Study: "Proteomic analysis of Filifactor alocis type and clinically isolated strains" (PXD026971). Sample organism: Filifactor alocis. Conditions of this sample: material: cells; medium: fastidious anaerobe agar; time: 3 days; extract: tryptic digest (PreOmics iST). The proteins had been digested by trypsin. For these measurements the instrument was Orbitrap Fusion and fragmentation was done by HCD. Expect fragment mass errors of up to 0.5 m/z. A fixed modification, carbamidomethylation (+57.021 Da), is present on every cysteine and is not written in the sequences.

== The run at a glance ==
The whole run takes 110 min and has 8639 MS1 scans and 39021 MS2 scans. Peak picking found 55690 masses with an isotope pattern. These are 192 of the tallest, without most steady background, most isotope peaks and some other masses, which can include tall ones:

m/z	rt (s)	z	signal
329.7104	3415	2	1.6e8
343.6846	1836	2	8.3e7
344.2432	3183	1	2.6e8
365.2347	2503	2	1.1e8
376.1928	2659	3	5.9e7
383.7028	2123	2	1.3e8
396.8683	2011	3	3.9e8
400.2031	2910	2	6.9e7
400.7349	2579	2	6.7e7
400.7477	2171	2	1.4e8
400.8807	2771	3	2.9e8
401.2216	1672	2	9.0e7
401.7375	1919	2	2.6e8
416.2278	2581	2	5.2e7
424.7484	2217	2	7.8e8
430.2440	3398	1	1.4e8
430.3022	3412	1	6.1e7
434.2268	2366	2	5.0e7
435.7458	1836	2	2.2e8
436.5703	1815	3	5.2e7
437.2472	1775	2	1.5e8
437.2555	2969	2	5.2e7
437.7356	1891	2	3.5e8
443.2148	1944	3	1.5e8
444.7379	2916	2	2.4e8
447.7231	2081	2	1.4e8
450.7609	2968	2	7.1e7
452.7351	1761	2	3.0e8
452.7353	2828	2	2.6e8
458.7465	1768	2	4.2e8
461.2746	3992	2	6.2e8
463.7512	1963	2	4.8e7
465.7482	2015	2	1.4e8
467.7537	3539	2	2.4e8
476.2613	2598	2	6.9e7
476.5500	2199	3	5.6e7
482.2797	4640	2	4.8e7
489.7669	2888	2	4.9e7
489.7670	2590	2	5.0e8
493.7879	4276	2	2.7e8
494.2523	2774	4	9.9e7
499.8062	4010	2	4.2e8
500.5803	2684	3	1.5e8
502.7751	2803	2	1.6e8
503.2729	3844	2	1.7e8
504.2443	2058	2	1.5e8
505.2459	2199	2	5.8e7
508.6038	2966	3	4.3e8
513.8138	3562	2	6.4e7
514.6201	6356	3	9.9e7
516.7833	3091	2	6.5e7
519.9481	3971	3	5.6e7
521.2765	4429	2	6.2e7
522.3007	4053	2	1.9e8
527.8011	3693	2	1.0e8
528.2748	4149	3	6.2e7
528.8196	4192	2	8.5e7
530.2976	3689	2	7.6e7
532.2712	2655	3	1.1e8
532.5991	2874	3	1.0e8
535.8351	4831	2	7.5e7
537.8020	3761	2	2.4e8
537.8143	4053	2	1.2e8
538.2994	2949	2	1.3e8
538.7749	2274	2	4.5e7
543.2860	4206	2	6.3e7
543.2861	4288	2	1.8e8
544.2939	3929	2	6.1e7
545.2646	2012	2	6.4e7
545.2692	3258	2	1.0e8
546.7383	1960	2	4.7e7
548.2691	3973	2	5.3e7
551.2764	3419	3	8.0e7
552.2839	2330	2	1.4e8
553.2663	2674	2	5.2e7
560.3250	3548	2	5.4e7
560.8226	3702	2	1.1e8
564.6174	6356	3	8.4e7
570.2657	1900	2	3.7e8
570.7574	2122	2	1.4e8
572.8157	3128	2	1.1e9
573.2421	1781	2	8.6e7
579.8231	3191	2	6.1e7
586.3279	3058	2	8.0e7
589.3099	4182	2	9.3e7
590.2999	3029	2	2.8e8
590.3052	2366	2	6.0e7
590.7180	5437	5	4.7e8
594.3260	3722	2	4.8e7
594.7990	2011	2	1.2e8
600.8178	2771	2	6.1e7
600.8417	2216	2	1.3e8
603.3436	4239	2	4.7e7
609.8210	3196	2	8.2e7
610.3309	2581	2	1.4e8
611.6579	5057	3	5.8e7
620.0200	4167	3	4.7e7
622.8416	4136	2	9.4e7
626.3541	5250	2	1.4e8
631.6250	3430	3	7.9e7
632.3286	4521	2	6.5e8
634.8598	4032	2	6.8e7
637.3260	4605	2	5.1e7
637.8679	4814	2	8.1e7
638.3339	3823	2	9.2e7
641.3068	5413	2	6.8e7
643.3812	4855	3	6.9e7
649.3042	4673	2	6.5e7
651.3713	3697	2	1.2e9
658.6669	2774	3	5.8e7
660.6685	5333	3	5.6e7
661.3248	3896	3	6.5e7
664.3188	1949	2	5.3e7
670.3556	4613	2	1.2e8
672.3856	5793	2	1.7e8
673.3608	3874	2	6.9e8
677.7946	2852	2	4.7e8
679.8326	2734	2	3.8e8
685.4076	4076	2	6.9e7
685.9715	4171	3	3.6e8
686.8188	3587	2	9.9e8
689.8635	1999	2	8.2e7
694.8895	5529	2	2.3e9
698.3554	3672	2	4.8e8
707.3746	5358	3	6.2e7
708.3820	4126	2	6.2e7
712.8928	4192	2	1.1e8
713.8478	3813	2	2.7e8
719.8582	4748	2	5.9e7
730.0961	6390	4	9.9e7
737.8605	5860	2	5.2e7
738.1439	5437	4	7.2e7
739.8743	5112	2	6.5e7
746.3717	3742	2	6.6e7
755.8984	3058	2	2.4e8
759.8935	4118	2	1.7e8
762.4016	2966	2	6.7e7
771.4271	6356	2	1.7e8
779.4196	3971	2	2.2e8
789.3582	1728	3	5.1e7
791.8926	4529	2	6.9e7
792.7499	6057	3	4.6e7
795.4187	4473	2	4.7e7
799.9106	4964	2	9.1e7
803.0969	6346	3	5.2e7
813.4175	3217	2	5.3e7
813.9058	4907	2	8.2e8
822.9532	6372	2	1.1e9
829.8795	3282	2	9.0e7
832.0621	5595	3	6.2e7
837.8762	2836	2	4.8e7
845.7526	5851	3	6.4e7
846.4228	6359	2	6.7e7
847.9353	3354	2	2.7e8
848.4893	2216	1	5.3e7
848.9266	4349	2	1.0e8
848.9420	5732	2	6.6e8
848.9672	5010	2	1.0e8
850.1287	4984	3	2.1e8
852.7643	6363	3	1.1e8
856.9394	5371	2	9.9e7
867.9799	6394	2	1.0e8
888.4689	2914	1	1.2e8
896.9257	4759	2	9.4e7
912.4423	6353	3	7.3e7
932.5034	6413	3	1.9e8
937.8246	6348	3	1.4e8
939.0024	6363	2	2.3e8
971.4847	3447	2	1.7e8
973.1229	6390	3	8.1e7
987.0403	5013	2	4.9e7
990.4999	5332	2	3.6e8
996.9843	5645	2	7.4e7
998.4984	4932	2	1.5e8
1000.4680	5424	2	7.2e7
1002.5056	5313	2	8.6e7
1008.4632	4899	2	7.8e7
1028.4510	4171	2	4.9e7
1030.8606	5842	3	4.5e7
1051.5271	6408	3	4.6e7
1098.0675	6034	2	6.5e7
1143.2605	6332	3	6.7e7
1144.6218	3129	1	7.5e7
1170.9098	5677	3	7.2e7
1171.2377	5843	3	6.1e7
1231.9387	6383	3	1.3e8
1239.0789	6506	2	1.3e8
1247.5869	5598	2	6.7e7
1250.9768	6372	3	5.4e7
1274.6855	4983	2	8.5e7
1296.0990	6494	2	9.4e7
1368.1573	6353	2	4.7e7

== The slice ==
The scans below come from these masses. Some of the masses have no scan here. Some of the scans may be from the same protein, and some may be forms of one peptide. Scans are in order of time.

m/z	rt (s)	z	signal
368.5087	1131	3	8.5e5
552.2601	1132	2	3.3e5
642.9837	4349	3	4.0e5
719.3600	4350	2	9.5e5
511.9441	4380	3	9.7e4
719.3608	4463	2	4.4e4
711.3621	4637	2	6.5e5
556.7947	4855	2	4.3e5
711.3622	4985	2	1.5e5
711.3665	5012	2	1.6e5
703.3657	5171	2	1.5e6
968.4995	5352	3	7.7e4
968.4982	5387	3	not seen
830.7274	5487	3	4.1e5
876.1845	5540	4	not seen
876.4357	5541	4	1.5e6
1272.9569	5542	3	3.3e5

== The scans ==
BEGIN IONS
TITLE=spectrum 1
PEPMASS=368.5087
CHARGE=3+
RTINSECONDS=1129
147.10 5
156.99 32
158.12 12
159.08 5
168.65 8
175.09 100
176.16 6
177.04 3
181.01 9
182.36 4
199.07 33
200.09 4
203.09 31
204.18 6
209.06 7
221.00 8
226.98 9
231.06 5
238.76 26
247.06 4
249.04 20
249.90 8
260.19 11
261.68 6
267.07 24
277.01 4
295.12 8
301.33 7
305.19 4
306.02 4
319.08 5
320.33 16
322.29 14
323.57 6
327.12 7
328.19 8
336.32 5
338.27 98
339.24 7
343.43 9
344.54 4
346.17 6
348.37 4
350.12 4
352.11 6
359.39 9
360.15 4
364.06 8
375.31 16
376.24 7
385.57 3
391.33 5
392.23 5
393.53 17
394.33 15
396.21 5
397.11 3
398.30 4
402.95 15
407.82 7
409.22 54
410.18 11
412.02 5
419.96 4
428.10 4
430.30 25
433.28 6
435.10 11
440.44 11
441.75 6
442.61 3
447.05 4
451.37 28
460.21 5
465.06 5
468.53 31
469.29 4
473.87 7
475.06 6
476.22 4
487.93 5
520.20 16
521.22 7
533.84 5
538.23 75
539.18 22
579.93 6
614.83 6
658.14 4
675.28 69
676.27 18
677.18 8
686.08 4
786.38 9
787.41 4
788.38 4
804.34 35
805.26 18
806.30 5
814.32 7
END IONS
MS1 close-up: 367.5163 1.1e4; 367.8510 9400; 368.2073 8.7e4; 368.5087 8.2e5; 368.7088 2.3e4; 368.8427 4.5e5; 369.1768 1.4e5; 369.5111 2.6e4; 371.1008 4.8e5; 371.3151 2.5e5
Ion assignments: y1 (175.09), y5 2+ (338.27), y4 (538.23), y5 (675.28), y3 (409.22), y6 (804.34), y1-H2O (156.99), b2 (203.09), y7 2+ (451.37), y4 isotope (539.18), y6 isotope (805.26), y5 isotope (676.27), y4-H2O (520.20), y6 2+ (402.95), y2 (322.29), y3 isotope (410.18), y6-H2O (786.38), y6-H2O isotope (787.41)
Possible sequences:
1. TTPEHESFR (confident, 99%)

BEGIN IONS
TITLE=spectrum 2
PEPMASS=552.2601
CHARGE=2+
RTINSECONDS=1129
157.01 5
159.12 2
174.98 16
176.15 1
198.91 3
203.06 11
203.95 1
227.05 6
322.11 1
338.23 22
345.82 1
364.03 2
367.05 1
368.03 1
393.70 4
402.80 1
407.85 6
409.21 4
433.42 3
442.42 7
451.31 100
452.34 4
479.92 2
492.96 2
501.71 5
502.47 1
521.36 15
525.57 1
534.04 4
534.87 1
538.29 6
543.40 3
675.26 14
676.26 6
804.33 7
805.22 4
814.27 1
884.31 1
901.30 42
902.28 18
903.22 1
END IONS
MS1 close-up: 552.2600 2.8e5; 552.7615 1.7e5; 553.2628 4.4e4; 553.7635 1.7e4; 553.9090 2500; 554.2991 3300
The same neutral mass as scan 1, at another charge and at about the same time. Shared peaks include that scan's b2, y2, y3, y5, y5 2+, y6 and y7 2+.
Ion assignments: y7 2+ (451.31), y7 (901.30), y5 2+ (338.23), y7 isotope (902.28), a2 or y1 (174.98), y5 (675.26), b2 (203.06), y6 (804.33), y5 isotope (676.26), y1-H2O (157.01), y8 2+ (501.71), y3 (409.21), y6 isotope (805.22), y6-H2O 2+ (393.70), parent-H2O 2+ (543.40), y2 (322.11)
Possible sequences:
1. TTPEHESFR (confident, 99%)

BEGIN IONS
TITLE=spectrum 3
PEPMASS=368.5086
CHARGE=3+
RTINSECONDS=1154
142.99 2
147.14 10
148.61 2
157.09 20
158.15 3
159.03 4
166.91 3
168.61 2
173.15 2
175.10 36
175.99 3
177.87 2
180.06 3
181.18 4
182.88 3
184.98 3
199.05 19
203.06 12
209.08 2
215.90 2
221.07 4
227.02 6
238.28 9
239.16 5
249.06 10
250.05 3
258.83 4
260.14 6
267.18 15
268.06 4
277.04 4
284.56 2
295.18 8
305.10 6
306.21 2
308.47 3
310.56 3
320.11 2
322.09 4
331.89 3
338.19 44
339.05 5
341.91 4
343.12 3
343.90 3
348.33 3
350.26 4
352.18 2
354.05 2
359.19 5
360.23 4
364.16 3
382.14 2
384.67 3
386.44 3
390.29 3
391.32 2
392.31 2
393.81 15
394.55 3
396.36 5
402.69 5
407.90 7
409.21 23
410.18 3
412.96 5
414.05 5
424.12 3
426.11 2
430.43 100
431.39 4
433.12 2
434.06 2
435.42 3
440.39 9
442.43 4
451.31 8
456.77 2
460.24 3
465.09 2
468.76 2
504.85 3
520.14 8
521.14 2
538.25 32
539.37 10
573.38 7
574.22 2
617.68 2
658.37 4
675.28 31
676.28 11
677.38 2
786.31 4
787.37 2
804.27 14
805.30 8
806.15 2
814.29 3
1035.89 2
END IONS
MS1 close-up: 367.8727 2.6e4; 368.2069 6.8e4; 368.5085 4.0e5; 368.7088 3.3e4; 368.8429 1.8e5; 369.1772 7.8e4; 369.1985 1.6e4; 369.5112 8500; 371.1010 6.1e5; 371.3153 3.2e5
Same precursor as scan 1 and at about the same time. The peaks in common include scan 1's y1, y2, y3, y4, y5, y5 2+, y6 and y6 2+.
Ion assignments: y5 2+ (338.19), y1 (175.10), y4 (538.25), y5 (675.28), y3 (409.21), y1-H2O (157.09), y6-H2O 2+ (393.81), y6 (804.27), b2 (203.06), y5 isotope (676.28), y4 isotope (539.37), y6 isotope (805.30), y6 2+ (402.69), y2 (322.09), y3 isotope (410.18)
Possible sequences:
1. TTPEHESFR (confident, 99%)

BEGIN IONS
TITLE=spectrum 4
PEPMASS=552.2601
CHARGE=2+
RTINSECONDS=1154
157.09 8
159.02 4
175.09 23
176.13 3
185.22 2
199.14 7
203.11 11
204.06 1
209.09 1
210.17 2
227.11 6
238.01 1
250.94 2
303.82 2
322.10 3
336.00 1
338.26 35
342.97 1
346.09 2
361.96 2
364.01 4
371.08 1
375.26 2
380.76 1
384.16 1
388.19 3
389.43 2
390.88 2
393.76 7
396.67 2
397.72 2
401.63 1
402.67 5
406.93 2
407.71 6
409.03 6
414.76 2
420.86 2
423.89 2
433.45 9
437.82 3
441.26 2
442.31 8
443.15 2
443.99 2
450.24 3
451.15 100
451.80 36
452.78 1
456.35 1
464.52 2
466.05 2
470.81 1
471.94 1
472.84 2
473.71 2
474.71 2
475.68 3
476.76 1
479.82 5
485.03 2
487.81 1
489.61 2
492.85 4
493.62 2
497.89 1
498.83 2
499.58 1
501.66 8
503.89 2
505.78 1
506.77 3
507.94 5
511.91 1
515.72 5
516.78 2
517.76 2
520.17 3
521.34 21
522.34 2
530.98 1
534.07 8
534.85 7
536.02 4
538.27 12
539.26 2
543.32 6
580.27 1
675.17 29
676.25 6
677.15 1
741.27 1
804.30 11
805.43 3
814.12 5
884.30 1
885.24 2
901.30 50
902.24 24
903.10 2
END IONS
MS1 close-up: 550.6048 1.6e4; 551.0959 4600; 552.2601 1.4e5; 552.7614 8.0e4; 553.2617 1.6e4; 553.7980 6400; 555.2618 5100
Same precursor as scan 2 and at about the same time. Recurring here: that scan's b2, y2, y3, y5, y5 2+, y6, y7 and y7 2+.
Ion assignments: y7 2+ (451.15), y7 (901.30), y5 2+ (338.26), y5 (675.17), y7 isotope (902.24), y1 or a2 (175.09), y4 (538.27), y6 (804.30), b2 (203.11), y1-H2O (157.09), y3 (409.03), y5 isotope (676.25), y6 isotope (805.43), y2 (322.10), y4-H2O (520.17), y4 isotope (539.26)
Possible sequences:
1. TTPEHESFR (confident, 99%)

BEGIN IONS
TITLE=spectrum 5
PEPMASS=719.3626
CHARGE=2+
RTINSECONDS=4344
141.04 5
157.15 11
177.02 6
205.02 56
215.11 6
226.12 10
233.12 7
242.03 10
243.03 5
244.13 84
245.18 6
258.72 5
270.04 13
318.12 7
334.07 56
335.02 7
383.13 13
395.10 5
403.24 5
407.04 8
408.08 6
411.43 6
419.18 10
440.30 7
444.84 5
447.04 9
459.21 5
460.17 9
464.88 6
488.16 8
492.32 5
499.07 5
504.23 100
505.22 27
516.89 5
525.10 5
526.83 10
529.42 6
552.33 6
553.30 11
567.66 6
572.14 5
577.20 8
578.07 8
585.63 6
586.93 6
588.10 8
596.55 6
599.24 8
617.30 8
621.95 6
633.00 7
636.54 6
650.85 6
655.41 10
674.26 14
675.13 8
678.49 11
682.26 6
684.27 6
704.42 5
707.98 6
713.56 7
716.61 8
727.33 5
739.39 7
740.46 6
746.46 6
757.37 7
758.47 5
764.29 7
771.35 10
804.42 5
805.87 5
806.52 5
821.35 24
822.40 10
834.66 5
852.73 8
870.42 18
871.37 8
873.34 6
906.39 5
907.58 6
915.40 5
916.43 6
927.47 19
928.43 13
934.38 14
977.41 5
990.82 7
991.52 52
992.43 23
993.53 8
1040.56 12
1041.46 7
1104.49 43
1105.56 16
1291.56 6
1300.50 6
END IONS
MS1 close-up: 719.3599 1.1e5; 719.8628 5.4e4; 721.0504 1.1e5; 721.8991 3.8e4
Ion assignments: y4 (504.23), y2 (244.13), b2 (205.02), b3 (334.07), y9 (991.52), y10 (1104.49), y4 isotope (505.22), y7 or b8 (821.35), y9 isotope (992.43), y10 isotope (1105.56), y6 (674.26), b9 or y8 (934.38), y10 2+ (553.30), y2-H2O (226.12), a4 (419.18), b4 (447.04), y5 or b6 (617.30), b6-H2O or y5-H2O (599.24), y6 isotope (675.13), b7 (764.29), a2 (177.02), b12 (1291.56), a9 (906.39)
Possible sequences:
1. M[+15.9949]GELGLM[+15.9949]GIPYPK (confident, 99%)

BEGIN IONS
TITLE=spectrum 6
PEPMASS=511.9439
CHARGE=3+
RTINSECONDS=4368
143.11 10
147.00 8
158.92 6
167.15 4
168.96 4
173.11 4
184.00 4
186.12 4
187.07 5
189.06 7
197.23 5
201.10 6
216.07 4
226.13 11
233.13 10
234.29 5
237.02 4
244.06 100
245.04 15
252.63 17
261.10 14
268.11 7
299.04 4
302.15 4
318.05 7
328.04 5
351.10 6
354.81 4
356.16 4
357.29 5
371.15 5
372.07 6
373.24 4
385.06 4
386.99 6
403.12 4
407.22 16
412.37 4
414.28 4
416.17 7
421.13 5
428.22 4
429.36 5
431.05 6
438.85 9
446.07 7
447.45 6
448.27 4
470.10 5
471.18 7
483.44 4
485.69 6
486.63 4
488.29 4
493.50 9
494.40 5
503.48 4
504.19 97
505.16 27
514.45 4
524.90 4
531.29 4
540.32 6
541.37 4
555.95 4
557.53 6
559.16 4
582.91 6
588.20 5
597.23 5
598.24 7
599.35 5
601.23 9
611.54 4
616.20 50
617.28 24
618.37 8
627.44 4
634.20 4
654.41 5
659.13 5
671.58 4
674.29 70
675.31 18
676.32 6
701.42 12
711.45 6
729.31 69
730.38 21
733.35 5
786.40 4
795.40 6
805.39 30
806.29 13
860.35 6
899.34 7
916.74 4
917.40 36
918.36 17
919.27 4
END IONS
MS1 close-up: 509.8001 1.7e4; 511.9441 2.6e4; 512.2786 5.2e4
Compared with scan 5, this peptide measures about 96.10 Da heavier. Recurring here: scan 5's y2, y4 and y6. Moved by the same mass: scan 5's b7 to 860.35 (b8 here).
Ion assignments: y2 (244.06), y4 (504.19), y6 (674.29), b7 (729.31), b6 (616.20), b9 (917.40), y7 (805.39), y4 isotope (505.16), y5 (617.28), b7 isotope (730.38), y6 isotope (675.31), y4 2+ (252.63), y3 (407.22), y7 isotope (806.29), y2-H2O (226.13), y5 isotope (618.37), y1 (147.00), b4 (446.07), b6-H2O (598.24), b8 (860.35), b5 (559.16), b3-H2O (299.04)
Possible sequences:
1. KMGELGLMGIPYPK (confident, 99%)

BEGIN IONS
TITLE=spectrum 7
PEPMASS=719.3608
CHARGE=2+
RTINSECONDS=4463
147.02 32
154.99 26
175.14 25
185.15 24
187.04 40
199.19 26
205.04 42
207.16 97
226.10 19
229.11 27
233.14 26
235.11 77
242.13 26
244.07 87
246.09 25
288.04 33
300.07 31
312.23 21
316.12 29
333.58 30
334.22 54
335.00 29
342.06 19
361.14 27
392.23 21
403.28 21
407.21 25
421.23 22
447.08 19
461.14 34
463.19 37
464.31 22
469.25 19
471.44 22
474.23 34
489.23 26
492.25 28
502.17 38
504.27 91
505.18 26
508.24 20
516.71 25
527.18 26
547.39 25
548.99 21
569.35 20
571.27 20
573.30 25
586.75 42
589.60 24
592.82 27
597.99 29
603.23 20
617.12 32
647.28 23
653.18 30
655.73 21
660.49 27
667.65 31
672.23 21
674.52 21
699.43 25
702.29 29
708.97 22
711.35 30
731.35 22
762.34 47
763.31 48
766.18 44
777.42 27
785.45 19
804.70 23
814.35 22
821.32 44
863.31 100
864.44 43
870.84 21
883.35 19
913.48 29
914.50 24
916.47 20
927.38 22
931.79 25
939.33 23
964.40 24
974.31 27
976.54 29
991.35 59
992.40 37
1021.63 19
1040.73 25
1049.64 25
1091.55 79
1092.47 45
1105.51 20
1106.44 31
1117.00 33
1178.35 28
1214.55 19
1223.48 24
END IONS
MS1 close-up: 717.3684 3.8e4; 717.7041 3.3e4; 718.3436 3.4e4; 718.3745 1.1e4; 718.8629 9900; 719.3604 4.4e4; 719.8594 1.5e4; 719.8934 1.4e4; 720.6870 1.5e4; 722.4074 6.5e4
The same precursor as scan 5, but 2 min later. The peaks in common include that scan's b2, b3, b4, y2, y6 and y9.
Ion assignments: y4 or b5 (504.27), y2 (244.07), y9 (991.35), b3 (334.22), y7 or b8 (821.32), b2 (205.04), b2-H2O (187.04), y9 isotope (992.40), y1 (147.02), b6 or y5 (617.12), b3-H2O (316.12), y3 (407.21), y6 (674.52), b9-H2O or y8-H2O (916.47), y2-H2O (226.10), b4 (447.08)
Possible sequences:
1. M[+15.9949]GELGLM[+15.9949]GIPYPK (confident, 99%)

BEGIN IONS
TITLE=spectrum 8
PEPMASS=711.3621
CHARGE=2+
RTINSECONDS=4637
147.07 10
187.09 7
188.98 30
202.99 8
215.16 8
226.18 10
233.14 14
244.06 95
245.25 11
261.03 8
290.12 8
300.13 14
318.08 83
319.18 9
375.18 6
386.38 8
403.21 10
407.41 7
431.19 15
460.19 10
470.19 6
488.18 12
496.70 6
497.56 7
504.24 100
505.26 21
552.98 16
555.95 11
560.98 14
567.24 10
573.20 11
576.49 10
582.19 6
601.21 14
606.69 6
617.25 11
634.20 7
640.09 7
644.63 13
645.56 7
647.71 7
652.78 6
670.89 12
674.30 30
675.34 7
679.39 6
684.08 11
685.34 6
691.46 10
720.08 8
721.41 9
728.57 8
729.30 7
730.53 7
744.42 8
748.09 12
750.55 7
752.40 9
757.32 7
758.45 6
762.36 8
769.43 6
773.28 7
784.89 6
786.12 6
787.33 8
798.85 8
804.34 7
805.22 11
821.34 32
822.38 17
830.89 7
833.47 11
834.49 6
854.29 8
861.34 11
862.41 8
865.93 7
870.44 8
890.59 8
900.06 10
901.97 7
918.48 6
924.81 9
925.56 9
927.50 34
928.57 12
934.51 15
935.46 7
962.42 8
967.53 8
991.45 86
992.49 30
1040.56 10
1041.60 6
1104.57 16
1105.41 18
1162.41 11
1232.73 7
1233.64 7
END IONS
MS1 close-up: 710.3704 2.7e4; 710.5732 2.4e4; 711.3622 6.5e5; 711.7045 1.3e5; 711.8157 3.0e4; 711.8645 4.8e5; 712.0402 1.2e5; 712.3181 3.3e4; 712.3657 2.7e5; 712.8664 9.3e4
Relative to scan 7, the neutral mass is about 16.00 Da lighter. Shared peaks include that scan's y1, y2, y6 and y9. Shifted by that mass: scan 7's b2 to 188.98, b3 to 318.08, b4 to 431.19.
Ion assignments: y4 (504.24), y2 (244.06), y9 (991.45), b3 (318.08), y7 (821.34), b2 (188.98), y9 isotope (992.49), y6 (674.30), y4 isotope (505.26), y7 isotope (822.38), y10 2+ (552.98), y10 (1104.57), b4 (431.19), y8 (934.51), b6 (601.21), b5 (488.18), a6 (573.20), b8 (805.22), y5 (617.25), y1 (147.07), a5 (460.19), a4 (403.21), b8-H2O (787.33), a3 (290.12), y7-NH3 (804.34), y6 isotope (675.34), y8 isotope (935.46), b9 (918.48), b5-H2O (470.19)
Possible sequences:
1. MGELGLM[+15.9949]GIPYPK (confident, 99%)

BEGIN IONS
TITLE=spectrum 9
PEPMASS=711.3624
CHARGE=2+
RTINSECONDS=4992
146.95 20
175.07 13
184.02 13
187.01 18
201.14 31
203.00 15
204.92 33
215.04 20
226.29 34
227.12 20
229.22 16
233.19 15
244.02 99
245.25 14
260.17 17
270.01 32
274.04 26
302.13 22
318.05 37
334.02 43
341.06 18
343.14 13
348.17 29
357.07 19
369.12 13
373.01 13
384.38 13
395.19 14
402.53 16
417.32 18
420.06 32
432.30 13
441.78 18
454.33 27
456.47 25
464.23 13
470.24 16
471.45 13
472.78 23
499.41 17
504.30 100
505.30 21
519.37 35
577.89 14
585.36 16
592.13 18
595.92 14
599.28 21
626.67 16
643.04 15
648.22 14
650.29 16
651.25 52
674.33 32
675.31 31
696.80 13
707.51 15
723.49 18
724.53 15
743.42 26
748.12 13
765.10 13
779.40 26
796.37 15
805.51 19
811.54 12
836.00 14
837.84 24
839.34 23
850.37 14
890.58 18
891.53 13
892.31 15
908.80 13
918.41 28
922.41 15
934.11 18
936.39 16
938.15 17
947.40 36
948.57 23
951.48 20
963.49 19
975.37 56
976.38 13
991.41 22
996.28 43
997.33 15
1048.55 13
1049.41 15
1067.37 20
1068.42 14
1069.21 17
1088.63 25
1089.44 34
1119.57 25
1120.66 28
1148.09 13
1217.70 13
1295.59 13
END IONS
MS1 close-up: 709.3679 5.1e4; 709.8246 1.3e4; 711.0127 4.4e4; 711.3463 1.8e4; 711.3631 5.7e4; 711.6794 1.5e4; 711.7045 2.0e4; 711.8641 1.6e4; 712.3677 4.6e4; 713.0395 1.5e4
Same precursor as scan 8, but 6 min later. A modification may sit on another residue here, which would move the fragments between the two sites. Shared peaks include that scan's y1, y2, y4 and y6.
Ion assignments: y4 (504.30), y2 (244.02), y9 (975.37), b3 (334.02), b2 (204.92), y6 (674.33), y8 or b9 (918.41), y10 (1088.63), y5-H2O or b6-H2O (599.28), y4 isotope (505.30), y1 (146.95), y7 (805.51), b2-H2O (187.01), y11 (1217.70), y9 isotope (976.38), b7 (748.12)
Possible sequences:
1. M[+15.9949]GELGLMGIPYPK (confident, 99%)

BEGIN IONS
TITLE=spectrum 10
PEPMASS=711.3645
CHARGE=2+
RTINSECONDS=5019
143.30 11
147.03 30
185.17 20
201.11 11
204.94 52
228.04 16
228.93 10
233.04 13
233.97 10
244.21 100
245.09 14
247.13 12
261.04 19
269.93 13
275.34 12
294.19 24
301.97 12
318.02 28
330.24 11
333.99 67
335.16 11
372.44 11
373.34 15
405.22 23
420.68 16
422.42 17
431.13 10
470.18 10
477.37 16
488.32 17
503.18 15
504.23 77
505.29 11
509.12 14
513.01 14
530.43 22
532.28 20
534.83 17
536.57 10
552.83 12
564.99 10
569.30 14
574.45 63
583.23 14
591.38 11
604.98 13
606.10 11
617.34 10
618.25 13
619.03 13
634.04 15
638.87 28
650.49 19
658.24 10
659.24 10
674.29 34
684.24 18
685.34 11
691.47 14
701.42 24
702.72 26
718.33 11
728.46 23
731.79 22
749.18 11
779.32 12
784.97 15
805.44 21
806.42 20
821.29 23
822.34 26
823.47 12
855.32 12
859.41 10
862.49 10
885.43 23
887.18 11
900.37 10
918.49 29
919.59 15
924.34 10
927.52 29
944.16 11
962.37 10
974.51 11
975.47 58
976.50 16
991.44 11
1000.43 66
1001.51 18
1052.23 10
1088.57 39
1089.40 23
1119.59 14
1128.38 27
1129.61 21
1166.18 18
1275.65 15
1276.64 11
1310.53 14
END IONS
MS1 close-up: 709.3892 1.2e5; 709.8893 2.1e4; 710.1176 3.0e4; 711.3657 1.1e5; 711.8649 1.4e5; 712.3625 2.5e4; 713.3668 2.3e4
Same precursor as scan 9 and at about the same time. The peaks in common include scan 9's b2, b3, y1, y2, y4, y6, y9 and y10.
Ion assignments: y2 (244.21), y4 (504.23), b3 (333.99), y9 (975.47), b2 (204.94), y10 (1088.57), y6 (674.29), y1 (147.03), y8 (918.49), y10 isotope (1089.40), y7 or b8 (805.44), y9 2+ (488.32), y9 isotope (976.50), y8 isotope (919.59), b12 (1275.65), y4 isotope (505.29), b12 isotope (1276.64), b9-H2O (900.37), y5 (617.34)
Possible sequences:
1. M[+15.9949]GELGLMGIPYPK (likely, 65%)
2. MGELGLM[+15.9949]GIPYPK (unlikely, 35%)
The fragments leave the site open.

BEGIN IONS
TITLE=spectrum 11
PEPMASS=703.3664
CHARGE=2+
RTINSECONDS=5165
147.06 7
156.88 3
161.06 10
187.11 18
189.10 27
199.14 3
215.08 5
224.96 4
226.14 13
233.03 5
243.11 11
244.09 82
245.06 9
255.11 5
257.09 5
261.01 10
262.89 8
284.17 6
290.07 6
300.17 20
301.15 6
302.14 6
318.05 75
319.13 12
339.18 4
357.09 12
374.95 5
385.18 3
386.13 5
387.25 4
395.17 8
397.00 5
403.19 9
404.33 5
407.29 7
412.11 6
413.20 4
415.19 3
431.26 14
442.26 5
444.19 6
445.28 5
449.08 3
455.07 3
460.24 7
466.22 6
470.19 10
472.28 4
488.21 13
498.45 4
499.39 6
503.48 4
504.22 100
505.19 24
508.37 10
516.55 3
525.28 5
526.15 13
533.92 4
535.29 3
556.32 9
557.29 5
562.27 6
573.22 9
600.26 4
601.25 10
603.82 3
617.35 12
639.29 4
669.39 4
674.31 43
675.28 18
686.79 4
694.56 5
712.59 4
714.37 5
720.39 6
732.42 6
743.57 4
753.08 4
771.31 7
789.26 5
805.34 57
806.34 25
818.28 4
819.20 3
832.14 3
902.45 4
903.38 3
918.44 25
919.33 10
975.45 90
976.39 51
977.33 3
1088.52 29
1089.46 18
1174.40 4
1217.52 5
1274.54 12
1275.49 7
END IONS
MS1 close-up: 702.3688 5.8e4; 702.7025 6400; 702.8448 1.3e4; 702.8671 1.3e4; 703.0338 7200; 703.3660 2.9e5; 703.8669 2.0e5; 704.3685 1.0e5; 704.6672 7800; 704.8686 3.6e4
Relative to scan 8, the neutral mass is about 15.99 Da lighter. Shared peaks include that scan's b3, b4, b6, y1, y2, y4, y5 and y6. Shifted by that mass: scan 8's b8 to 789.26, b9 to 902.45, y7 to 805.34, y8 to 918.44, y9 to 975.45.
Ion assignments: y4 (504.22), y9 (975.45), y2 (244.09), b3 (318.05), y7 (805.34), y9 isotope (976.39), y6 (674.31), y10 (1088.52), b2 (189.10), y7 isotope (806.34), y8 (918.44), y4 isotope (505.19), y6 isotope (675.28), y10 isotope (1089.46), b4 (431.26), b5 or y9 2+ (488.21), y2-H2O (226.14), y12 (1274.54), y5 (617.35), b6 (601.25), y8 isotope (919.33), a2 (161.06), b5-H2O (470.19), y7 2+ or a4 (403.19), a6 (573.22), y1 (147.06), y12 isotope (1275.49), b8-H2O (771.31), y3 (407.29), b7 (732.42), a3 (290.07), y11 (1217.52), b8 (789.26), b9 (902.45)
Possible sequences:
1. MGELGLMGIPYPK (confident, 99%)

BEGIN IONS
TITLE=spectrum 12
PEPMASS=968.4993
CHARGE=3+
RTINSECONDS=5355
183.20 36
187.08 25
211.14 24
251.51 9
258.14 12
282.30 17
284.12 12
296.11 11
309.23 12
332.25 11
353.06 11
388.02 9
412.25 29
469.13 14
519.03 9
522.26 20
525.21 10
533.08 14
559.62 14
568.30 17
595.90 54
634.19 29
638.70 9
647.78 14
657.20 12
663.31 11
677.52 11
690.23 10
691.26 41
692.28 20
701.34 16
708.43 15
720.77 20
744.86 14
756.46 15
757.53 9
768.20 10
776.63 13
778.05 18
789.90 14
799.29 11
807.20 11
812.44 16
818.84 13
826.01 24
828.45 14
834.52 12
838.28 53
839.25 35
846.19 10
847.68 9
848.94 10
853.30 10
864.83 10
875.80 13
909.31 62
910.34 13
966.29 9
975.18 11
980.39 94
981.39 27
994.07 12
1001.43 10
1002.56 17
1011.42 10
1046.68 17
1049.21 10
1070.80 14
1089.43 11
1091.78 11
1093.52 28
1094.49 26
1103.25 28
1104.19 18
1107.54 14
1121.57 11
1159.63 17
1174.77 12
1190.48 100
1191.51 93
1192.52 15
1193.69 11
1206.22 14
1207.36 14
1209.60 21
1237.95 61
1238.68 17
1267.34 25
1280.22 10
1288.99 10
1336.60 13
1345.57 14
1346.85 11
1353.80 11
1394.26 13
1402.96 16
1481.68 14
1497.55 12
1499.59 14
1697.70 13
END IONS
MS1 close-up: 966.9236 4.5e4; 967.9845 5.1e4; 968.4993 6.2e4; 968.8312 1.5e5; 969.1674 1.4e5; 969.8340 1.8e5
Ion assignments: y11 (1190.48), y9 (980.39), y11 isotope (1191.51), y8 (909.31), y24 2+ (1237.95), y11 2+ (595.90), y7 (838.28), y6 (691.26), y7 isotope (839.25), y5 (634.19), y21 2+ (1103.25), y10 (1093.52), y9 isotope (981.39), a2 (187.08), y13 2+ (720.77), y6 isotope (692.28), y20 2+ (1046.68), y22 2+ (1159.63), b9 (812.44), y28 2+ (1402.96), y27 2+ (1345.57), b14 2+ (647.78), b12 or b23 2+ (1107.54), y4 (533.08), b6-H2O (469.13), y8 isotope (910.34), y16 (1697.70), y14 (1497.55), b12-H2O (1089.43)
Possible sequences:
1. VDGGTGVILSAHVSLGSYPIAAFGTEEQK (confident, 99%)

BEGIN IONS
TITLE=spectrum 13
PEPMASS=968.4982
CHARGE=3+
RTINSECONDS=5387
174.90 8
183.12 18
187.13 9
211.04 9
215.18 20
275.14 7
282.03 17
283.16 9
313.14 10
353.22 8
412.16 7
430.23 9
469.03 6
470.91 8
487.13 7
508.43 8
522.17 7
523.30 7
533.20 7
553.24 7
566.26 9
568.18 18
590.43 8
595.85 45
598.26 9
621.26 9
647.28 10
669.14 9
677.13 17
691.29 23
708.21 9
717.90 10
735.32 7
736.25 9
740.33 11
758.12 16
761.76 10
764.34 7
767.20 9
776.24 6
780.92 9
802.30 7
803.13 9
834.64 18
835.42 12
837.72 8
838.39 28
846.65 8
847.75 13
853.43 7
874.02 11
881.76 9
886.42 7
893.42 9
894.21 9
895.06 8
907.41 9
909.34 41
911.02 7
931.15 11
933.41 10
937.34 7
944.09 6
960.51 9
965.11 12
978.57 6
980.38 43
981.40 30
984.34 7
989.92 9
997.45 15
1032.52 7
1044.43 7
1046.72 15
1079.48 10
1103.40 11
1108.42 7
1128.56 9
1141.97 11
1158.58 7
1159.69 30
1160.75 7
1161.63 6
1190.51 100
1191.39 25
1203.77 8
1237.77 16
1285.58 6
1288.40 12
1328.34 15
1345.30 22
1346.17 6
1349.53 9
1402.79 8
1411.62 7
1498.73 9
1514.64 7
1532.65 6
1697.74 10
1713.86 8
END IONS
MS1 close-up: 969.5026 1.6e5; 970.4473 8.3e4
The same precursor as scan 12. The peaks in common include scan 12's y11 2+, y16, y20 2+, y21 2+, y22 2+, y24 2+, y27 2+ and y28 2+.
Ion assignments: y11 (1190.51), y11 2+ (595.85), y9 (980.38), y8 (909.34), y9 isotope (981.40), y22 2+ (1159.69), y7 (838.39), y11 isotope (1191.39), y6 (691.29), y27 2+ (1345.30), b2 (215.18), b7-H2O (568.18), y24 2+ (1237.77), y20 2+ (1046.72), y25 2+ (1288.40), y14-H2O 2+ (740.33), y21 2+ (1103.40), b14 2+ (647.28), y16 (1697.74), b5 (430.23), a2 (187.13), y19 3+ (669.14), b18 (1713.86), y28 2+ (1402.79), b5-H2O (412.16), y4 (533.20), y2 (275.14), b6 (487.13), b17-H2O (1532.65)
Possible sequences:
1. VDGGTGVILSAHVSLGSYPIAAFGTEEQK (confident, 99%)

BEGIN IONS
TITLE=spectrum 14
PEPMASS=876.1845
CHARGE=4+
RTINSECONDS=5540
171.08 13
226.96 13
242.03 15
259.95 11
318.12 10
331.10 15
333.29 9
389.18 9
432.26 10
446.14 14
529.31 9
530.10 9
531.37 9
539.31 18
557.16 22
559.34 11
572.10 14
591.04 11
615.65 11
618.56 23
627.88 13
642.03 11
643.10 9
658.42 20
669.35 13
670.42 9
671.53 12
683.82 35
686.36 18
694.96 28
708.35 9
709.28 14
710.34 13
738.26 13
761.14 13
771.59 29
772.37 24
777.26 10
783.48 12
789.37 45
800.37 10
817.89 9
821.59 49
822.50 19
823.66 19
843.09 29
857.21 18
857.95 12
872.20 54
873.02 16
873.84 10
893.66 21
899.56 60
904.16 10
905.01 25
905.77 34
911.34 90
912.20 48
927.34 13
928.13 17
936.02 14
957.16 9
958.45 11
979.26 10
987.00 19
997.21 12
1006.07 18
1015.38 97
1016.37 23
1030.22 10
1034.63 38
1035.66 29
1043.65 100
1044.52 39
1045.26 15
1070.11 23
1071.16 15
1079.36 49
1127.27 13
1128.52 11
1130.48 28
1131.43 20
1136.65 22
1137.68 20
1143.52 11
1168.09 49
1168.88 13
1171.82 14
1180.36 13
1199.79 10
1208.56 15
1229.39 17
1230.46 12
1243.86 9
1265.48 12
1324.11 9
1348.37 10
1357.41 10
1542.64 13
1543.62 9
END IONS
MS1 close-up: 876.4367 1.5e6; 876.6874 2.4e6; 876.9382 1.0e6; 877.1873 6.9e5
Ion assignments: y20 2+ (1043.65), b10 or y19 2+ (1015.38), y21 2+ (1079.36), y7 or y15 2+ (821.59), b8 (789.37), y20-H2O 2+ (1034.63), y10 (1130.48), y22 2+ (1136.65), y6 (658.42), y10 isotope (1131.43), y11 (1229.39), b3 (242.03), y24 2+ (1208.56), y17 2+ (936.02), b5 (446.14), y23 2+ (1180.36), y14 (1542.64), b2 (171.08), y8 (958.45), b12 (1143.52), b6 (559.34), y3 (318.12), y4 (432.26), y27 2+ (1357.41), y14 isotope (1543.62), b4 (389.18)
Possible sequences:
1. IGAFGLTEPEAGSDAGGTQTVAELVGDHYILNGNK (confident, 99%)

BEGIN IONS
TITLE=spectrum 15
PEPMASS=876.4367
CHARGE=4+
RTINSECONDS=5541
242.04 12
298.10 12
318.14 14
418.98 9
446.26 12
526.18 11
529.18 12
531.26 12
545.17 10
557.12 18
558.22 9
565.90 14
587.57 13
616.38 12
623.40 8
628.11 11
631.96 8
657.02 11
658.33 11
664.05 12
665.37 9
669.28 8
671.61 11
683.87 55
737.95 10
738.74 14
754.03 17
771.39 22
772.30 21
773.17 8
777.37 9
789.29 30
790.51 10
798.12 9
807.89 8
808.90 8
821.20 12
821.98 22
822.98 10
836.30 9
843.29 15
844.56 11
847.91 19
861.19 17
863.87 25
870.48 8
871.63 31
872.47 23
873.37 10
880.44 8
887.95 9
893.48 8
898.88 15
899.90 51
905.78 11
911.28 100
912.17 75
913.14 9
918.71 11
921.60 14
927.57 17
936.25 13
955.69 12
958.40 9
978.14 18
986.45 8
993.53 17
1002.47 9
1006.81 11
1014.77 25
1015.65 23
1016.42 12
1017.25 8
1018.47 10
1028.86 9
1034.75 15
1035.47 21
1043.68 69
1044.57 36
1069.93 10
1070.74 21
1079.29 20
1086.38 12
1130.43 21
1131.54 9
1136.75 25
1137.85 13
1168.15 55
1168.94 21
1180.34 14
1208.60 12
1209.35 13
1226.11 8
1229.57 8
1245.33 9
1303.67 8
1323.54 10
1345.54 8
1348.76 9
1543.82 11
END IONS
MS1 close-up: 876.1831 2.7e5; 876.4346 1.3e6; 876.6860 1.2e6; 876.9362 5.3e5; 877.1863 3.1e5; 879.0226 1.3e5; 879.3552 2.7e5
Ion assignments: y20 2+ (1043.68), b8 (789.29), b8-H2O (771.39), y10 (1130.43), y21 2+ (1079.29), y10 2+ (565.90), y3 (318.14), y23 2+ (1180.34), y17 2+ (936.25), b5 (446.26), y7 or y15 2+ (821.20), y24 2+ (1208.60), b3 (242.04), b11 (1086.38), y6 (658.33), y5 (545.17), y8 (958.40), y10 isotope (1131.54), y11 (1229.57), y18 2+ (986.45), b19 2+ (880.44), b14 (1345.54)
Possible sequences:
1. IGAFGLTEPEAGSDAGGTQTVAELVGDHYILNGNK selected as M+1 (confident, 99%)

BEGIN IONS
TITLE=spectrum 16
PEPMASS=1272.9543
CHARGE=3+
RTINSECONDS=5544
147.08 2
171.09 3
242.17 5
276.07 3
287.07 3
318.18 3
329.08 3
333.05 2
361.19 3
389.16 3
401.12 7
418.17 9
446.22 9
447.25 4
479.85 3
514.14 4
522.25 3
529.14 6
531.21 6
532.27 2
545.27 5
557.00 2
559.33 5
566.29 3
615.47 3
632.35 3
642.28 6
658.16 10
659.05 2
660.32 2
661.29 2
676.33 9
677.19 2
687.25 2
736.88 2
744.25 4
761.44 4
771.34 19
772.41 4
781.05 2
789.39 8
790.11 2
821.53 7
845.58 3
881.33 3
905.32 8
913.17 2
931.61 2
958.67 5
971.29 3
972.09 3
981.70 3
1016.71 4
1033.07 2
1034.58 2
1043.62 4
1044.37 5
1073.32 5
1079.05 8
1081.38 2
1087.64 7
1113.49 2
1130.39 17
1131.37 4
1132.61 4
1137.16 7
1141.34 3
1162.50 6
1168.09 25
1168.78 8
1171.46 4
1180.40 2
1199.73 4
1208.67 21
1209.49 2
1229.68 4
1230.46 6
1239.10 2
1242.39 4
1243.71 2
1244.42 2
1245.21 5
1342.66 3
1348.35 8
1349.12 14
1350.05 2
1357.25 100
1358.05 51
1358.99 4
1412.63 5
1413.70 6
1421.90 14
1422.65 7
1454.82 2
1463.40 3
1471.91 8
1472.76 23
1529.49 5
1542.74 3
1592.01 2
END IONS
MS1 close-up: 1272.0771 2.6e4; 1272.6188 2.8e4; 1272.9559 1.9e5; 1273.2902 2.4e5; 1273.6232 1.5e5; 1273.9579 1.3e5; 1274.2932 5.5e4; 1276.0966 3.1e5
Ion assignments: -
Possible sequences: no peptide assigned

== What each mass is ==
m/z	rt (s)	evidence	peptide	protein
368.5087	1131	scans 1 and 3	TTPEHESFR	Rubredoxin (D6GTM4)
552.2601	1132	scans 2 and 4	TTPEHESFR	Rubredoxin (D6GTM4)
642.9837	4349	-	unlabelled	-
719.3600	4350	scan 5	M[+15.9949]GELGLM[+15.9949]GIPYPK	Rubredoxin (D6GTM4)
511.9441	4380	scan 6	KMGELGLMGIPYPK	Rubredoxin (D6GTM4)
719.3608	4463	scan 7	M[+15.9949]GELGLM[+15.9949]GIPYPK	Rubredoxin (D6GTM4)
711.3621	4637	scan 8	MGELGLM[+15.9949]GIPYPK	Rubredoxin (D6GTM4)
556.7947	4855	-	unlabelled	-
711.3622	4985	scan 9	M[+15.9949]GELGLMGIPYPK	Rubredoxin (D6GTM4)
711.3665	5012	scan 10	M[+15.9949]GELGLMGIPYPK (site uncertain)	Rubredoxin (D6GTM4)
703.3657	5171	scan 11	MGELGLMGIPYPK	Rubredoxin (D6GTM4)
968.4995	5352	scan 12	VDGGTGVILSAHVSLGSYPIAAFGTEEQK	Rubredoxin (D6GTM4)
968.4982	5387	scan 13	VDGGTGVILSAHVSLGSYPIAAFGTEEQK	Rubredoxin (D6GTM4)
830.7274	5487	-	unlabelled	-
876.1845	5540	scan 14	IGAFGLTEPEAGSDAGGTQTVAELVGDHYILNGNK	Rubredoxin (D6GTM4)
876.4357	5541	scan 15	IGAFGLTEPEAGSDAGGTQTVAELVGDHYILNGNK selected as M+1	Rubredoxin (D6GTM4)
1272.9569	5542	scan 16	unlabelled	-

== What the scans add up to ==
- Scans 1, 2, 3, 4, 5, 6, 7, 8, 9, 10, 11, 12, 13, 14 and 15: 5 peptides of Rubredoxin (HMPREF0389_01462, D6GTM4). These scans cover residues 5-13, 44-57, 79-107 and 120-154 of its 643 residues.